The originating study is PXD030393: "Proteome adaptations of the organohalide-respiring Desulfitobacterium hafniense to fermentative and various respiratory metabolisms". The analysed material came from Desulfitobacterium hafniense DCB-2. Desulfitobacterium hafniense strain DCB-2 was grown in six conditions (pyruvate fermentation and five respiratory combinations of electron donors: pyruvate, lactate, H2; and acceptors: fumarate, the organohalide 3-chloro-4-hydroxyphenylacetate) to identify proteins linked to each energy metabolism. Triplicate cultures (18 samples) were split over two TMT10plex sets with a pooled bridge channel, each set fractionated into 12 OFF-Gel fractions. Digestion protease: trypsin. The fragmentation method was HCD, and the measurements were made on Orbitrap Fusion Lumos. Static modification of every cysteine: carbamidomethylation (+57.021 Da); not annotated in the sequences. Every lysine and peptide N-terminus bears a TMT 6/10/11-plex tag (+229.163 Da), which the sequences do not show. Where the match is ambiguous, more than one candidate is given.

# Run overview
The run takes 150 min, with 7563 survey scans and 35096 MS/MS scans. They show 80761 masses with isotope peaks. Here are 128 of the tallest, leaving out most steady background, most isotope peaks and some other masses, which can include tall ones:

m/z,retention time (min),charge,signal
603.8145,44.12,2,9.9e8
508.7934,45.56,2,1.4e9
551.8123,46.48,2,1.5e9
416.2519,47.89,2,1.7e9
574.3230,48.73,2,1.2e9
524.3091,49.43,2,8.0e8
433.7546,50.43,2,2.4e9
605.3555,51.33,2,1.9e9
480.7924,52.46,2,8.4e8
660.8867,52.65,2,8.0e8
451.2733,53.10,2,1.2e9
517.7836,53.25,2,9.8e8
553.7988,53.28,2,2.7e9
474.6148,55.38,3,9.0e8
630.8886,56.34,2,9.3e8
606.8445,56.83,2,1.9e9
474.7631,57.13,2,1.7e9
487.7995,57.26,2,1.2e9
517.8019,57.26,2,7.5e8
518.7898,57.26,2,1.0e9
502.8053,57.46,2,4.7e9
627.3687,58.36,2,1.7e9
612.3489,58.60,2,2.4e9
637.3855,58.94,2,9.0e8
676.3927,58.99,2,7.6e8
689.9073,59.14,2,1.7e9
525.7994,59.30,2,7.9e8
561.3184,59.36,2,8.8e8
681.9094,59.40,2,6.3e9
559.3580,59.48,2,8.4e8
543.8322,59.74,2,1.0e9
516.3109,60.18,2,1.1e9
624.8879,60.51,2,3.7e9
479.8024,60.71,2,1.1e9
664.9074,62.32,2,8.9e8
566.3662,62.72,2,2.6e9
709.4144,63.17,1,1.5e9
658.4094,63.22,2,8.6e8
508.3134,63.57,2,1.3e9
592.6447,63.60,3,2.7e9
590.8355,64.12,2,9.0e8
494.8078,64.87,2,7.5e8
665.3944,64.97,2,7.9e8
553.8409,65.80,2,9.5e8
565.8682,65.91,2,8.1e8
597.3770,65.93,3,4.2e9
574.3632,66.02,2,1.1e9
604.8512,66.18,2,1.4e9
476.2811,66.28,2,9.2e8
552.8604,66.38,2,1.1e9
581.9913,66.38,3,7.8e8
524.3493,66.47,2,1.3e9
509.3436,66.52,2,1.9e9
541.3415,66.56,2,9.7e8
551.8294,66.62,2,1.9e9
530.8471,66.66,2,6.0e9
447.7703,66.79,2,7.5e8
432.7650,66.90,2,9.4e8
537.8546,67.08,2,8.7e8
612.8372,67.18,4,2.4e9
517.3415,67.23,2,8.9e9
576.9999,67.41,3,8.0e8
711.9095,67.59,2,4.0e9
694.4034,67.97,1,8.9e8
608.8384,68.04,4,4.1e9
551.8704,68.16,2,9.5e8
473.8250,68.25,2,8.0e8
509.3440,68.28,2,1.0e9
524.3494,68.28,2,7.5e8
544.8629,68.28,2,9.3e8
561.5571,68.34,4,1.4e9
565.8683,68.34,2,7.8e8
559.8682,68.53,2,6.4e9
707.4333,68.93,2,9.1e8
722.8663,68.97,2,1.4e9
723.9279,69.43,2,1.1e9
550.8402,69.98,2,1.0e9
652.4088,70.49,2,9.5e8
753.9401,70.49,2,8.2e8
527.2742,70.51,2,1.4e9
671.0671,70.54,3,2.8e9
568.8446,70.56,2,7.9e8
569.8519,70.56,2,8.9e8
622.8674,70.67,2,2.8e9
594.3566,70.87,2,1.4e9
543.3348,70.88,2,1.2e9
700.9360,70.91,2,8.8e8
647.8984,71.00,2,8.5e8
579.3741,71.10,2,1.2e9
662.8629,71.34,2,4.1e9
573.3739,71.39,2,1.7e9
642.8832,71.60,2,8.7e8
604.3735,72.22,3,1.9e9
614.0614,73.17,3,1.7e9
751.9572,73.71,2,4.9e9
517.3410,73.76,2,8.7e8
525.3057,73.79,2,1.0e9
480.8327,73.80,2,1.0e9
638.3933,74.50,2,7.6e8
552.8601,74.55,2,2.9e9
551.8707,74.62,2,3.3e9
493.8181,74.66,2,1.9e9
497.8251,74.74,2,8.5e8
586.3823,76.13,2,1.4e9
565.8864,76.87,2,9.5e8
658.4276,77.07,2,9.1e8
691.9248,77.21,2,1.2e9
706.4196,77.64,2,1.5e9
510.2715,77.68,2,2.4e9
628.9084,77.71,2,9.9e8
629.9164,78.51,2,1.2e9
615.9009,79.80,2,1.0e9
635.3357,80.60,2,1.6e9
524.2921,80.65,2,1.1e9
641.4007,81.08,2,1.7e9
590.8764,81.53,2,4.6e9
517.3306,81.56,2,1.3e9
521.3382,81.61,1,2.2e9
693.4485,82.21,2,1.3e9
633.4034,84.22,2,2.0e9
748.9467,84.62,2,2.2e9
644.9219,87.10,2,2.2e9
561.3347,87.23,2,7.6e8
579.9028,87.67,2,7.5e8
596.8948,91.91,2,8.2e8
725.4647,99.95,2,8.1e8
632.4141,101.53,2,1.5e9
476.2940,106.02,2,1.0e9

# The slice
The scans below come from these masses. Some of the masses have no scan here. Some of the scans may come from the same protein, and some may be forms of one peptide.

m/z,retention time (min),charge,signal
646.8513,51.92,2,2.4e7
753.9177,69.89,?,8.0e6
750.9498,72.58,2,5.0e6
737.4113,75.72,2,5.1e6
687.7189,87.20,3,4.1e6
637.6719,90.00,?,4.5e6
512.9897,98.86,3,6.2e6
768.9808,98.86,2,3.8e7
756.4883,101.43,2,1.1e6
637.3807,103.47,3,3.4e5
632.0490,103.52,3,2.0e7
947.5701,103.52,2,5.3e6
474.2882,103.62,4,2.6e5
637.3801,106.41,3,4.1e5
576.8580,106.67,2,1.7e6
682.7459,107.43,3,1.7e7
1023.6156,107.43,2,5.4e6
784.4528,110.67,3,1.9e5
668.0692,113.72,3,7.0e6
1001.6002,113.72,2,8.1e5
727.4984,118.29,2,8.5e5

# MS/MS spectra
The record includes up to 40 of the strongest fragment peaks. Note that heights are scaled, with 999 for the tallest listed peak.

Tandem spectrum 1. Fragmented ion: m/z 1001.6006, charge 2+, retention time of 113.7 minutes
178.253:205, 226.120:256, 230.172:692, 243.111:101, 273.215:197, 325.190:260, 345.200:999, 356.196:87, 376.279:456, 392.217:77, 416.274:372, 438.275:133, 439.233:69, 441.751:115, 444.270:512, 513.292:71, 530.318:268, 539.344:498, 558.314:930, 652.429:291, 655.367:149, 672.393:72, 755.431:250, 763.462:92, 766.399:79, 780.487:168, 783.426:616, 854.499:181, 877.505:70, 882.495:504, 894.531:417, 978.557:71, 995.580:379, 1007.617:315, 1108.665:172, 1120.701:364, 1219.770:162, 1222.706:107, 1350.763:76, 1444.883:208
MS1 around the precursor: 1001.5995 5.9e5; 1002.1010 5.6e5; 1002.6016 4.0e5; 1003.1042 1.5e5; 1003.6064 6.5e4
Fragment ions: y1 376.28, y2 539.34, y3 652.43, y4 780.49, y5 894.53, y6 1007.62, y7 1120.70, y8 1219.77, y10 1444.88, b1 345.20, b2 444.27, b3 558.31, b4 655.37, b5 783.43, b6 882.50, b7 995.58, b8 1108.67, b9 1222.71, b10 1350.76, y4-NH3 763.46, y5-NH3 877.51, b5-NH3 766.40, b7-NH3 978.56, a2 416.27, a3 530.32, a5 755.43, a6 854.50, internal PQ 226.12, internal NQ 243.11, internal PQV 325.19, internal LNQ 356.20, internal PQVL 438.28, internal VNPQ 439.23, tag ion 230.17
Best candidate: DVNPQVLLNQLYK (0.99)
From: DNA gyrase subunit A (gyrA, B8FXX1)

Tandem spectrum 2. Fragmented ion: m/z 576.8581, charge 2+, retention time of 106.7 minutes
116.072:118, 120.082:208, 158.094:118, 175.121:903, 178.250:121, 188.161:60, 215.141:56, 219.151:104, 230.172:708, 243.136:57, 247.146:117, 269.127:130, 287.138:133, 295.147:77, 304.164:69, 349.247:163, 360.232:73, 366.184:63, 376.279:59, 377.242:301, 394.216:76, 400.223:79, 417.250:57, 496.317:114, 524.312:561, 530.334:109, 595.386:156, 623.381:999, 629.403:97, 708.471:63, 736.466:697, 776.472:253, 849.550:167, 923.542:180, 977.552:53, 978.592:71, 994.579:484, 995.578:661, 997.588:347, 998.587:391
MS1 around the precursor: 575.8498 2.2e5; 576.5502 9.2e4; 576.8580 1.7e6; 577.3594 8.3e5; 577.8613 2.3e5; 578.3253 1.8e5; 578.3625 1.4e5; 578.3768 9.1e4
Fragment ions: y1 175.12, y2 304.16, y3 417.25, y4 530.33, y5 629.40, y6 776.47, b1 377.24, b2 524.31, b3 623.38, b4 736.47, b5 849.55, b6 978.59, y1-NH3 158.09, y2-NH3 287.14, y3-NH3 400.22, a1 349.25, a2 496.32, a3 595.39, a4 708.47, internal IE-CO 215.14, internal FV-CO 219.15, internal IE 243.14, internal FV 247.15, internal FVI 360.23, imm(F) 120.08, tag ion 230.17
Best candidate: FFVIIER (0.99)
From: Sialate O-acetylesterase domain-containing protein (Dhaf_1596, B8FPC0)

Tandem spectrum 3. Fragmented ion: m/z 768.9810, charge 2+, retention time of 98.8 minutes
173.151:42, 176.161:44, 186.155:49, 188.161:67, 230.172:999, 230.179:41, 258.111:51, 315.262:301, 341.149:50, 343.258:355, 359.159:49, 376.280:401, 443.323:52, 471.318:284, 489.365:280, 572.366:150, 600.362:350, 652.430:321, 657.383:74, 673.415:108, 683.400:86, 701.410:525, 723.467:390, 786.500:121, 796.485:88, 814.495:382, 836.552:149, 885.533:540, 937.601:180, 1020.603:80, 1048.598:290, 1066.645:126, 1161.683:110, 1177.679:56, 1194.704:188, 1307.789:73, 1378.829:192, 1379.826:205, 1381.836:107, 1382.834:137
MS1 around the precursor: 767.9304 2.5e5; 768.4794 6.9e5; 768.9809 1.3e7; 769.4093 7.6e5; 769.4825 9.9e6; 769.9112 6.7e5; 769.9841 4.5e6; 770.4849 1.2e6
Fragment ions: y1 376.28, y2 489.37, y3 652.43, y4 723.47, y5 836.55, y6 937.60, y7 1066.65, y8 1194.70, b1 343.26, b2 471.32, b3 600.36, b4 701.41, b5 814.50, b6 885.53, b7 1048.60, b8 1161.68, y8-NH3 1177.68, b4-H2O 683.40, b5-H2O 796.49, a1 315.26, a2 443.32, a3 572.37, a4 673.42, a5 786.50, a7 1020.60, internal QE 258.11, internal QET-H2O 341.15, internal QET 359.16, tag ion 230.17
Best candidate: IQETIAYLK (0.99)
From: DNA gyrase subunit A (gyrA, B8FXX1)

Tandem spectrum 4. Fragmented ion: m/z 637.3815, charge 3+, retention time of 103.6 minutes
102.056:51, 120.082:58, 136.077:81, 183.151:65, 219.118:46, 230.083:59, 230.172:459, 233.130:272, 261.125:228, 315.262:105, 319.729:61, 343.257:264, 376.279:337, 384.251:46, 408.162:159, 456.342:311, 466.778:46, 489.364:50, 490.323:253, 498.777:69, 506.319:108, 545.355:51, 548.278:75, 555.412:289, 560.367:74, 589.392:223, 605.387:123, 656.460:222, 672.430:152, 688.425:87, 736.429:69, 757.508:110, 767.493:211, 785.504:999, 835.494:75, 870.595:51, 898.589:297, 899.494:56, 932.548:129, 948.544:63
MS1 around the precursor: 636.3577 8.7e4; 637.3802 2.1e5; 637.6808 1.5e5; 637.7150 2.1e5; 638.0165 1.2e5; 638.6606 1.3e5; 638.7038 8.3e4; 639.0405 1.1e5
Fragment ions: y1 376.28, y2 490.32, y3 589.39, b1 343.26, b2 456.34, b3 555.41, b4 656.46, b5 785.50, b6 898.59, b5-H2O 767.49, a1 315.26, a5 757.51, a6 870.60, internal PY-CO 233.13, internal PY 261.13, imm(E) 102.06, imm(Y) 136.08, tag ion 230.17
Best candidate: IIVTEIPYM[Dioxidation]VNK (0.85); else another sequence or form (0.15)
From: DNA gyrase subunit A (gyrA, B8FXX1)

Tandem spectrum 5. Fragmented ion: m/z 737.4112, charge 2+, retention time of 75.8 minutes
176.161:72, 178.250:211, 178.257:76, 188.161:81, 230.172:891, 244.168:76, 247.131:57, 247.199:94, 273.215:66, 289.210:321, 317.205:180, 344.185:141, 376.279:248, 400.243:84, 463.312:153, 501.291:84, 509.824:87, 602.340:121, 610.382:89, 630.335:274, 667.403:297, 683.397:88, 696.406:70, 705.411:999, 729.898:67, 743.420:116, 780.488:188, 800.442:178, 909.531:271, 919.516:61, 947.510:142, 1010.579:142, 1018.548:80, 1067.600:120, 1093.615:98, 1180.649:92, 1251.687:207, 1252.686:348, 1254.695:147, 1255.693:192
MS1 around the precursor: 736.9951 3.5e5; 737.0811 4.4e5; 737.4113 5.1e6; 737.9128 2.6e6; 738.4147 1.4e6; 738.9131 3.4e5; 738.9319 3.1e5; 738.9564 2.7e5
Fragment ions: y1 376.28, y2 463.31, y3 610.38, y4 667.40, y5 780.49, y6 909.53, y7 1010.58, b1 317.21, y8-CH4SO 1093.62, b2-CH4SO 400.24, b3-CH4SO 501.29, b4-CH4SO 630.34, b5-CH4SO 743.42, b6-CH4SO 800.44, b7-CH4SO 947.51, a1 289.21, prec-CH4SO 2+ 705.41, internal TEL 344.19, tag ion 230.17
Best candidate: SM[Oxidation]TELGFSK (0.99)
From: DNA gyrase subunit A (gyrA, B8FXX1)

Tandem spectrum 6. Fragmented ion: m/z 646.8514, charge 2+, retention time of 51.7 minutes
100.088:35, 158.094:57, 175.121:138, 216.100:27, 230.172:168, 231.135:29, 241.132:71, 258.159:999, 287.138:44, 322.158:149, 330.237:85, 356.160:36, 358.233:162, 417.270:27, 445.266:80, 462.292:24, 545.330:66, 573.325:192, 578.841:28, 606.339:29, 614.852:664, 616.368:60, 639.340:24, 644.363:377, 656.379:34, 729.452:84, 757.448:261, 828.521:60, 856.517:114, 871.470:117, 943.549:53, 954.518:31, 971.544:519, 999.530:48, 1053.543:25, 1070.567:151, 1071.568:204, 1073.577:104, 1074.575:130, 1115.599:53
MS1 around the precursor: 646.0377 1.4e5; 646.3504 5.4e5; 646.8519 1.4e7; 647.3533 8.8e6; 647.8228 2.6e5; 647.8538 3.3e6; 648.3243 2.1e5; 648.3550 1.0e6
Fragment ions: y1 175.12, y2 322.16, b1 358.23, b2 445.27, b3 573.33, b4 644.36, b5 757.45, b6 856.52, b7 971.54, y1-NH3 158.09, y2-CH4SO 258.16, y6-CH4SO 656.38, y8-CH4SO 871.47, b7-NH3 954.52, a1 330.24, a2 417.27, a3 545.33, a4 616.37, a5 729.45, a6 828.52, a7 943.55, prec-CH4SO 2+ 614.85, internal SQ 216.10, internal SQA 287.14, tag ion 230.17
Best candidate: QSQAIVDM[Oxidation]R (0.99)
From: DNA gyrase subunit A (gyrA, B8FXX1)

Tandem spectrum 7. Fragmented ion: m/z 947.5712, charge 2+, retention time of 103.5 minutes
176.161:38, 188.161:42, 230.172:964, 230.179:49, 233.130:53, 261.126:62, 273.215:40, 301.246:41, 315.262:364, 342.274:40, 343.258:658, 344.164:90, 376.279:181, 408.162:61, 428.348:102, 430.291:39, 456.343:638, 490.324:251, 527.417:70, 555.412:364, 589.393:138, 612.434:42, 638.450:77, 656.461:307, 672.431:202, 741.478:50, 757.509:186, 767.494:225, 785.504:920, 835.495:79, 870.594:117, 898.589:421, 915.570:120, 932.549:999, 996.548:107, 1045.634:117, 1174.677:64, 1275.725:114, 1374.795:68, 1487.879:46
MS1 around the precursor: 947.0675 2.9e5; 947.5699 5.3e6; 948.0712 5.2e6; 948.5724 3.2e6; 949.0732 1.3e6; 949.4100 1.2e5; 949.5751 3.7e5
Compared with scan 4, this peptide measures about 15.99 Da lighter. Shared peaks include that scan's b2, b3, b4, b5, b6, y1, y2 and y3.
Fragment ions: y1 376.28, y2 490.32, y3 589.39, y6 996.55, b1 343.26, b2 456.34, b3 555.41, b4 656.46, b5 785.50, b6 898.59, y4-CH4SO 672.43, y5-CH4SO 835.50, y6-CH4SO 932.55, y7-CH4SO 1045.63, y8-CH4SO 1174.68, y9-CH4SO 1275.73, y10-CH4SO 1374.80, y11-CH4SO 1487.88, b4-H2O 638.45, b5-H2O 767.49, a1 315.26, a2 428.35, a3 527.42, a5 757.51, a6 870.59, prec-CH4SO 2+ 915.57, internal PY-CO 233.13, internal PY 261.13, internal PYM[Oxidation] 408.16, tag ion 230.17
Best candidate: IIVTEIPYM[Oxidation]VNK (0.99)
From: DNA gyrase subunit A (gyrA, B8FXX1)

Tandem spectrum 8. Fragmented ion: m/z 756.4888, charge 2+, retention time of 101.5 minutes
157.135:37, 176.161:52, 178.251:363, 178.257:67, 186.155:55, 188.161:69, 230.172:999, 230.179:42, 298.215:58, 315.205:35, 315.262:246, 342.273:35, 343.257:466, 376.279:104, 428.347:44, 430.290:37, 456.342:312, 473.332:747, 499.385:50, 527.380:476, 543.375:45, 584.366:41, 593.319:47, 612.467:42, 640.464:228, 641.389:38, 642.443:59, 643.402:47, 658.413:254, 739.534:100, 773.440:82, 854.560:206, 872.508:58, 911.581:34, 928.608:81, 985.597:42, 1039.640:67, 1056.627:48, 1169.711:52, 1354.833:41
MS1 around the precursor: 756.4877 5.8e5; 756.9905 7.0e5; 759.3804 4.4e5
Fragment ions: y1 376.28, y2 473.33, y4 658.41, y5 773.44, y6 872.51, y7 985.60, y8 1056.63, y9 1169.71, b1 343.26, b2 456.34, b3 527.38, b4 640.46, b5 739.53, b6 854.56, b7 911.58, b8 1039.64, y3-NH3 584.37, y4-NH3 641.39, a1 315.26, a2 428.35, a3 499.39, a4 612.47, internal LAL 298.22, tag ion 230.17
Best candidate: ILALVDGQPK (0.99)
From: DNA gyrase subunit A (gyrA, B8FXX1)

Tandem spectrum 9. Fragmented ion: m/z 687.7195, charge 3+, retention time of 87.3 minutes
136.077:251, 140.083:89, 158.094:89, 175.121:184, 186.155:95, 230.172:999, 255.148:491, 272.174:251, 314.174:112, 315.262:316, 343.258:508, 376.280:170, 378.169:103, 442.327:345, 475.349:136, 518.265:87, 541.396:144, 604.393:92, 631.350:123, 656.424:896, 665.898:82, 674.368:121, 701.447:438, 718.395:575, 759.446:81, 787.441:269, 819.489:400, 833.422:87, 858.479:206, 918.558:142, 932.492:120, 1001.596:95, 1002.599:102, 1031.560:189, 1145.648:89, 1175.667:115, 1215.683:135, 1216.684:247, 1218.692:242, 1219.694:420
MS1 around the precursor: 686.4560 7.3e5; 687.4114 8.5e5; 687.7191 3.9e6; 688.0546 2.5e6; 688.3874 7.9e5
Fragment ions: y1 376.28, y2 475.35, y3 604.39, y4 701.45, b3 518.27, b4 631.35, b6 787.44, b7 858.48, a6 759.45, tag ion 230.17
Best candidate: CAGLGVAM[Oxidation]GNALPEVK (0.99)
From: Cof-like hydrolase (Dhaf_4730, B8FYX3)

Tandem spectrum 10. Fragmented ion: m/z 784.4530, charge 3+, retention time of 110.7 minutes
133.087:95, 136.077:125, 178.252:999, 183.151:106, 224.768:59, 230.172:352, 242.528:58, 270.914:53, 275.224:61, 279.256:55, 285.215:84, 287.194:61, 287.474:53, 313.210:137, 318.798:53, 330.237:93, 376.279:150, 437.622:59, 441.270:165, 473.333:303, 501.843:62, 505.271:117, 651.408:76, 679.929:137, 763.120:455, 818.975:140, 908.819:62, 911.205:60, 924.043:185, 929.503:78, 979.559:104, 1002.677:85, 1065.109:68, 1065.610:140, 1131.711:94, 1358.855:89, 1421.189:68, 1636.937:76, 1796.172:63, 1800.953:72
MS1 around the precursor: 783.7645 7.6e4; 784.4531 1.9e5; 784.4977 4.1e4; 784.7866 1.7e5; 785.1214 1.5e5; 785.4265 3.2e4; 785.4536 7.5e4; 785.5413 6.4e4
Fragment ions: y1 376.28, y2 473.33, y6 1002.68, y6 2+ 501.84, y7 1131.71, y9 1358.86, y9 2+ 679.93, y11 1636.94, y11 2+ 818.98, y13 2+ 924.04, b2 505.27, y14-NH3 2+ 979.56, b2-CH4SO 441.27, b4-CH4SO 651.41, b6-CH4SO 929.50, prec-CH4SO 3+ 763.12, imm(Y) 136.08, tag ion 230.17
Best candidate: M[Oxidation]QPIYDNLEFLLRPK (0.99)
From: PhoH family protein (Dhaf_3602, B8FQT2)

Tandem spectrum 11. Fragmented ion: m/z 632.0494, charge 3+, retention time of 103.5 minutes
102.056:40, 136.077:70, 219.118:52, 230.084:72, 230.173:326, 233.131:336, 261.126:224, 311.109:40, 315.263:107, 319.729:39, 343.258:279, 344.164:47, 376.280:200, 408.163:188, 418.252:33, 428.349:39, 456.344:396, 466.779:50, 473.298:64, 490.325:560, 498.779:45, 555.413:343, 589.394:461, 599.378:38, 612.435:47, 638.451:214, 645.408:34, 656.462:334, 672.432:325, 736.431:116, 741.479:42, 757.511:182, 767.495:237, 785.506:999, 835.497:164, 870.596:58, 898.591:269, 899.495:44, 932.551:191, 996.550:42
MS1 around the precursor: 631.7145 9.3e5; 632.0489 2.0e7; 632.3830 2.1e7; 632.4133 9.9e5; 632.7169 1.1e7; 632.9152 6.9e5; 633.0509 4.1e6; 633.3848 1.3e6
The same neutral mass as scan 7, in a different charge state and at about the same time. Shared peaks include that scan's b3, b4, b5, b6, y1, y2, y3 and y6.
Fragment ions: y1 376.28, y2 490.33, y3 589.39, y4 736.43, y5 899.50, y6 996.55, y6 2+ 498.78, b1 343.26, b2 456.34, b3 555.41, b4 656.46, b5 785.51, b6 898.59, y2-NH3 473.30, y4-CH4SO 672.43, y5-CH4SO 835.50, y6-CH4SO 932.55, y6-CH4SO 2+ 466.78, b4-H2O 638.45, b5-H2O 767.50, a1 315.26, a2 428.35, a5 757.51, a6 870.60, internal PY-CO 233.13, internal PY 261.13, internal YM[Oxidation] 311.11, internal PYM[Oxidation] 408.16, imm(E) 102.06, imm(Y) 136.08, tag ion 230.17
Best candidate: IIVTEIPYM[Oxidation]VNK (0.99)
From: DNA gyrase subunit A (gyrA, B8FXX1)

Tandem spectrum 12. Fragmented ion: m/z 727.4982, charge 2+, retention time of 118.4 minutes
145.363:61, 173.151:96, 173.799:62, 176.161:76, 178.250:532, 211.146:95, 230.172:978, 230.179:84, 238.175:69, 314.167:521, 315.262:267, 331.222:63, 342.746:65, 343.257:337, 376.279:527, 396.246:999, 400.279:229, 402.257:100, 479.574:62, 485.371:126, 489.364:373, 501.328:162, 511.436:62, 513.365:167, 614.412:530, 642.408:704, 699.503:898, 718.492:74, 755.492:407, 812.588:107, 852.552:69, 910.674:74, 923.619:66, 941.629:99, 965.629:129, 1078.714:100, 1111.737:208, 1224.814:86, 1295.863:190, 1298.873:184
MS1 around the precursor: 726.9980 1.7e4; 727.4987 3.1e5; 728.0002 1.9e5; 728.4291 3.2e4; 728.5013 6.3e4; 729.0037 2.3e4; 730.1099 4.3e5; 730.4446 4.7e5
Fragment ions: y1 376.28, y2 489.36, y4 699.50, y5 812.59, y6 941.63, y8 1111.74, b1 343.26, b2 400.28, b3 513.37, b4 642.41, b5 755.49, b6 852.55, b7 965.63, b8 1078.71, y6-H2O 923.62, a1 315.26, a3 485.37, a4 614.41, prec-H2O 2+ 718.49, internal LP 211.15, tag ion 230.17
Best candidate: IGLELPILK (0.99)
From: Sortase family protein (Dhaf_4302, B8FUN7)

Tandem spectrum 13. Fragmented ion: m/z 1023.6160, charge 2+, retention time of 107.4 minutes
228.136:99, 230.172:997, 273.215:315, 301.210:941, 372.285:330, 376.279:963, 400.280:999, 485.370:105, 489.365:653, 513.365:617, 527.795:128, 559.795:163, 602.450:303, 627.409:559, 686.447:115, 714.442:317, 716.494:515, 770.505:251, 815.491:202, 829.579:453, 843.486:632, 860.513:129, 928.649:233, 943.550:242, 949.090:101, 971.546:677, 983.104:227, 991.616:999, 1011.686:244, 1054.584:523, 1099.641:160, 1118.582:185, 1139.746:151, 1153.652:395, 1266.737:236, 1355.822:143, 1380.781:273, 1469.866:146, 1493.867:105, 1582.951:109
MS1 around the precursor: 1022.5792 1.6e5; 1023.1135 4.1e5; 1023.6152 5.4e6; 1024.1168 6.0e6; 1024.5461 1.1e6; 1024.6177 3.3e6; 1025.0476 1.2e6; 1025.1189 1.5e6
Fragment ions: y1 376.28, y2 489.37, y3 602.45, y4 716.49, y5 829.58, y6 928.65, b1 301.21, b2 400.28, b3 513.37, b4 627.41, b5 714.44, b6 843.49, b7 971.55, b8 1118.58, y7-CH4SO 1011.69, y8-CH4SO 1139.75, y10-CH4SO 1355.82, y11-CH4SO 1469.87, y12-CH4SO 1582.95, b8-CH4SO 1054.58, b9-CH4SO 1153.65, b10-CH4SO 1266.74, b11-CH4SO 1380.78, b12-CH4SO 1493.87, a1 273.22, a2 372.29, a3 485.37, a5 686.45, a6 815.49, a7 943.55, prec-CH4SO 2+ 991.62, internal LN 228.14, tag ion 230.17
Best candidate: AVLNSEQM[Oxidation]VLNIIK (0.99)
From: DNA gyrase subunit A (gyrA, B8FXX1)

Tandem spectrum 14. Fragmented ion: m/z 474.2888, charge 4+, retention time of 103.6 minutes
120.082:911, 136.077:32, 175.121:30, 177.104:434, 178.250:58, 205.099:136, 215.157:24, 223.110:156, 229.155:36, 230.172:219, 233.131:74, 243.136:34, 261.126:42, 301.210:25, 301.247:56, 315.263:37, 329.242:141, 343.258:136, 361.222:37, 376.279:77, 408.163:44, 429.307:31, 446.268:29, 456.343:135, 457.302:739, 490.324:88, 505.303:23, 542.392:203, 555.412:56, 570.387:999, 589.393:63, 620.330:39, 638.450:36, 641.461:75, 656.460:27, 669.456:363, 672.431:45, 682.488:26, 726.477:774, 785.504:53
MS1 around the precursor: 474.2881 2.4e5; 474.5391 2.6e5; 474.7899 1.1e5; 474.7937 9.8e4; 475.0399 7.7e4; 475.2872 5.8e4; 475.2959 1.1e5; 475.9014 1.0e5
Same neutral mass as scan 11, in a different charge state and at about the same time. The peaks in common include that scan's b1, b2, b3, b4, b5, y1, y2 and y3.
Fragment ions: y1 376.28, y2 490.32, y3 589.39, b1 343.26, b2 456.34, b3 555.41, b4 656.46, b5 785.50, y4-CH4SO 672.43, b4-H2O 638.45, a1 315.26, imm(Y) 136.08, tag ion 230.17
Best candidate: IIVTEIPYM[Oxidation]VNK (0.90)
From: DNA gyrase subunit A (gyrA, B8FXX1)

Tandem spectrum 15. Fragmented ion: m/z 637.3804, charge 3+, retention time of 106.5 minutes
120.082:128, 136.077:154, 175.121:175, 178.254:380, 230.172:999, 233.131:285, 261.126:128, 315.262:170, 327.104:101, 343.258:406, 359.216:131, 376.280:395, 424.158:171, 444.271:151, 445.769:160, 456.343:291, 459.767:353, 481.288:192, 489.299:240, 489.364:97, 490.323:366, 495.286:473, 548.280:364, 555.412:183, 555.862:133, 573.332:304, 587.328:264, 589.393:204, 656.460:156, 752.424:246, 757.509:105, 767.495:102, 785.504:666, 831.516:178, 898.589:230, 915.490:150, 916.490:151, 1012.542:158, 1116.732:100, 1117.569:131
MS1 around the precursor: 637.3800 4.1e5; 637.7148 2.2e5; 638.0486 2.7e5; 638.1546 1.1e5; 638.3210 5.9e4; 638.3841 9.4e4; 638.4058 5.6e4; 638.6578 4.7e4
The same precursor as scan 4, but 3 min later. Shared peaks include that scan's b2, b3, b4, b5, b6, y1, y2 and y3.
Fragment ions: y1 376.28, y2 490.32, y3 589.39, y4 752.42, y5 915.49, y6 1012.54, b1 343.26, b2 456.34, b3 555.41, b4 656.46, b5 785.50, b6 898.59, b5-H2O 767.50, a1 315.26, a5 757.51, internal PYM[Dioxidation] 424.16, imm(Y) 136.08, tag ion 230.17, y5 iso1 916.49
Best candidate: IIVTEIPYM[Dioxidation]VNK (0.90)
From: DNA gyrase subunit A (gyrA, B8FXX1)

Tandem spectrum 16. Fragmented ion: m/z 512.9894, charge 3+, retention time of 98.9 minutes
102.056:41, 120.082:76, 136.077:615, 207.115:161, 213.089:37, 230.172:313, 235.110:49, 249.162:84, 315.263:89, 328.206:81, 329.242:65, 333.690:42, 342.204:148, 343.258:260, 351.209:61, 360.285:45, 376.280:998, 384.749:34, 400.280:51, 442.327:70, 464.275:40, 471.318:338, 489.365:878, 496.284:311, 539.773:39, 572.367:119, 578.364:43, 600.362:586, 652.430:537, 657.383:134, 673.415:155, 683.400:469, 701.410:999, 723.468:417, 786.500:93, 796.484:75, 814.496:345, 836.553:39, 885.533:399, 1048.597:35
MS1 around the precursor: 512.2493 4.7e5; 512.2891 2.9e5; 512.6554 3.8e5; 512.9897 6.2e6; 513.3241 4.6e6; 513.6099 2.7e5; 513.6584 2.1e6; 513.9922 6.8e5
The same neutral mass as scan 3, at another charge and at about the same time. Recurring here: scan 3's b5, b6, b7, y1, y2, y3, y4 and y5.
Fragment ions: y1 376.28, y2 489.37, y3 652.43, y4 723.47, y5 836.55, b1 343.26, b2 471.32, b3 600.36, b4 701.41, b5 814.50, b6 885.53, b7 1048.60, b4-H2O 683.40, b5-H2O 796.48, a1 315.26, a3 572.37, a4 673.42, a5 786.50, internal AY-CO 207.12, internal AY 235.11, imm(E) 102.06, imm(Y) 136.08, tag ion 230.17
Best candidate: IQETIAYLK (0.99)
From: DNA gyrase subunit A (gyrA, B8FXX1)

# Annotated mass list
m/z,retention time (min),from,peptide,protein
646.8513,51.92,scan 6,QSQAIVDM[Oxidation]R,gyrA
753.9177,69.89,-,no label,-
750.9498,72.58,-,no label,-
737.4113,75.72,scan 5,SM[Oxidation]TELGFSK,gyrA
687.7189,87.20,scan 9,CAGLGVAM[Oxidation]GNALPEVK,Cof-like hydrolase (B8FYX3)
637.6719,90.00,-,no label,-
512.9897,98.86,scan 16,IQETIAYLK,gyrA
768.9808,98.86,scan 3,IQETIAYLK,gyrA
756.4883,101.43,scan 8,ILALVDGQPK,gyrA
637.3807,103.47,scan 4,IIVTEIPYM[Dioxidation]VNK,gyrA
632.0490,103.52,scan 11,IIVTEIPYM[Oxidation]VNK,gyrA
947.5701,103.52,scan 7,IIVTEIPYM[Oxidation]VNK,gyrA
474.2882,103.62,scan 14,IIVTEIPYM[Oxidation]VNK,gyrA
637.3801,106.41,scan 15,IIVTEIPYM[Dioxidation]VNK,gyrA
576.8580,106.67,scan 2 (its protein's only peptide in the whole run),FFVIIER,Sialate O-acetylesterase domain-containing protein (B8FPC0) (rests on one peptide)
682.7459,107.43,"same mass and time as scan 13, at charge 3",AVLNSEQM[Oxidation]VLNIIK,gyrA
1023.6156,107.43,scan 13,AVLNSEQM[Oxidation]VLNIIK,gyrA
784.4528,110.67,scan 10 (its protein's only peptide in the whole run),M[Oxidation]QPIYDNLEFLLRPK,PhoH family protein (B8FQT2) (rests on one peptide)
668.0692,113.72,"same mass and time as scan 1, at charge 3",DVNPQVLLNQLYK,gyrA
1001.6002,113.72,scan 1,DVNPQVLLNQLYK,gyrA
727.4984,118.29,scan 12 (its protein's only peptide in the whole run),IGLELPILK,Sortase family protein (B8FUN7) (rests on one peptide)

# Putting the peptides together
- Scans 1, 3, 4, 5, 6, 7, 8, 11, 13, 14, 15 and 16: 7 peptides of DNA gyrase subunit A (gyrA, B8FXX1). These scans cover residues 261-272, 312-324, 336-345, 422-430, 449-471 and 716-724 of its 828 residues.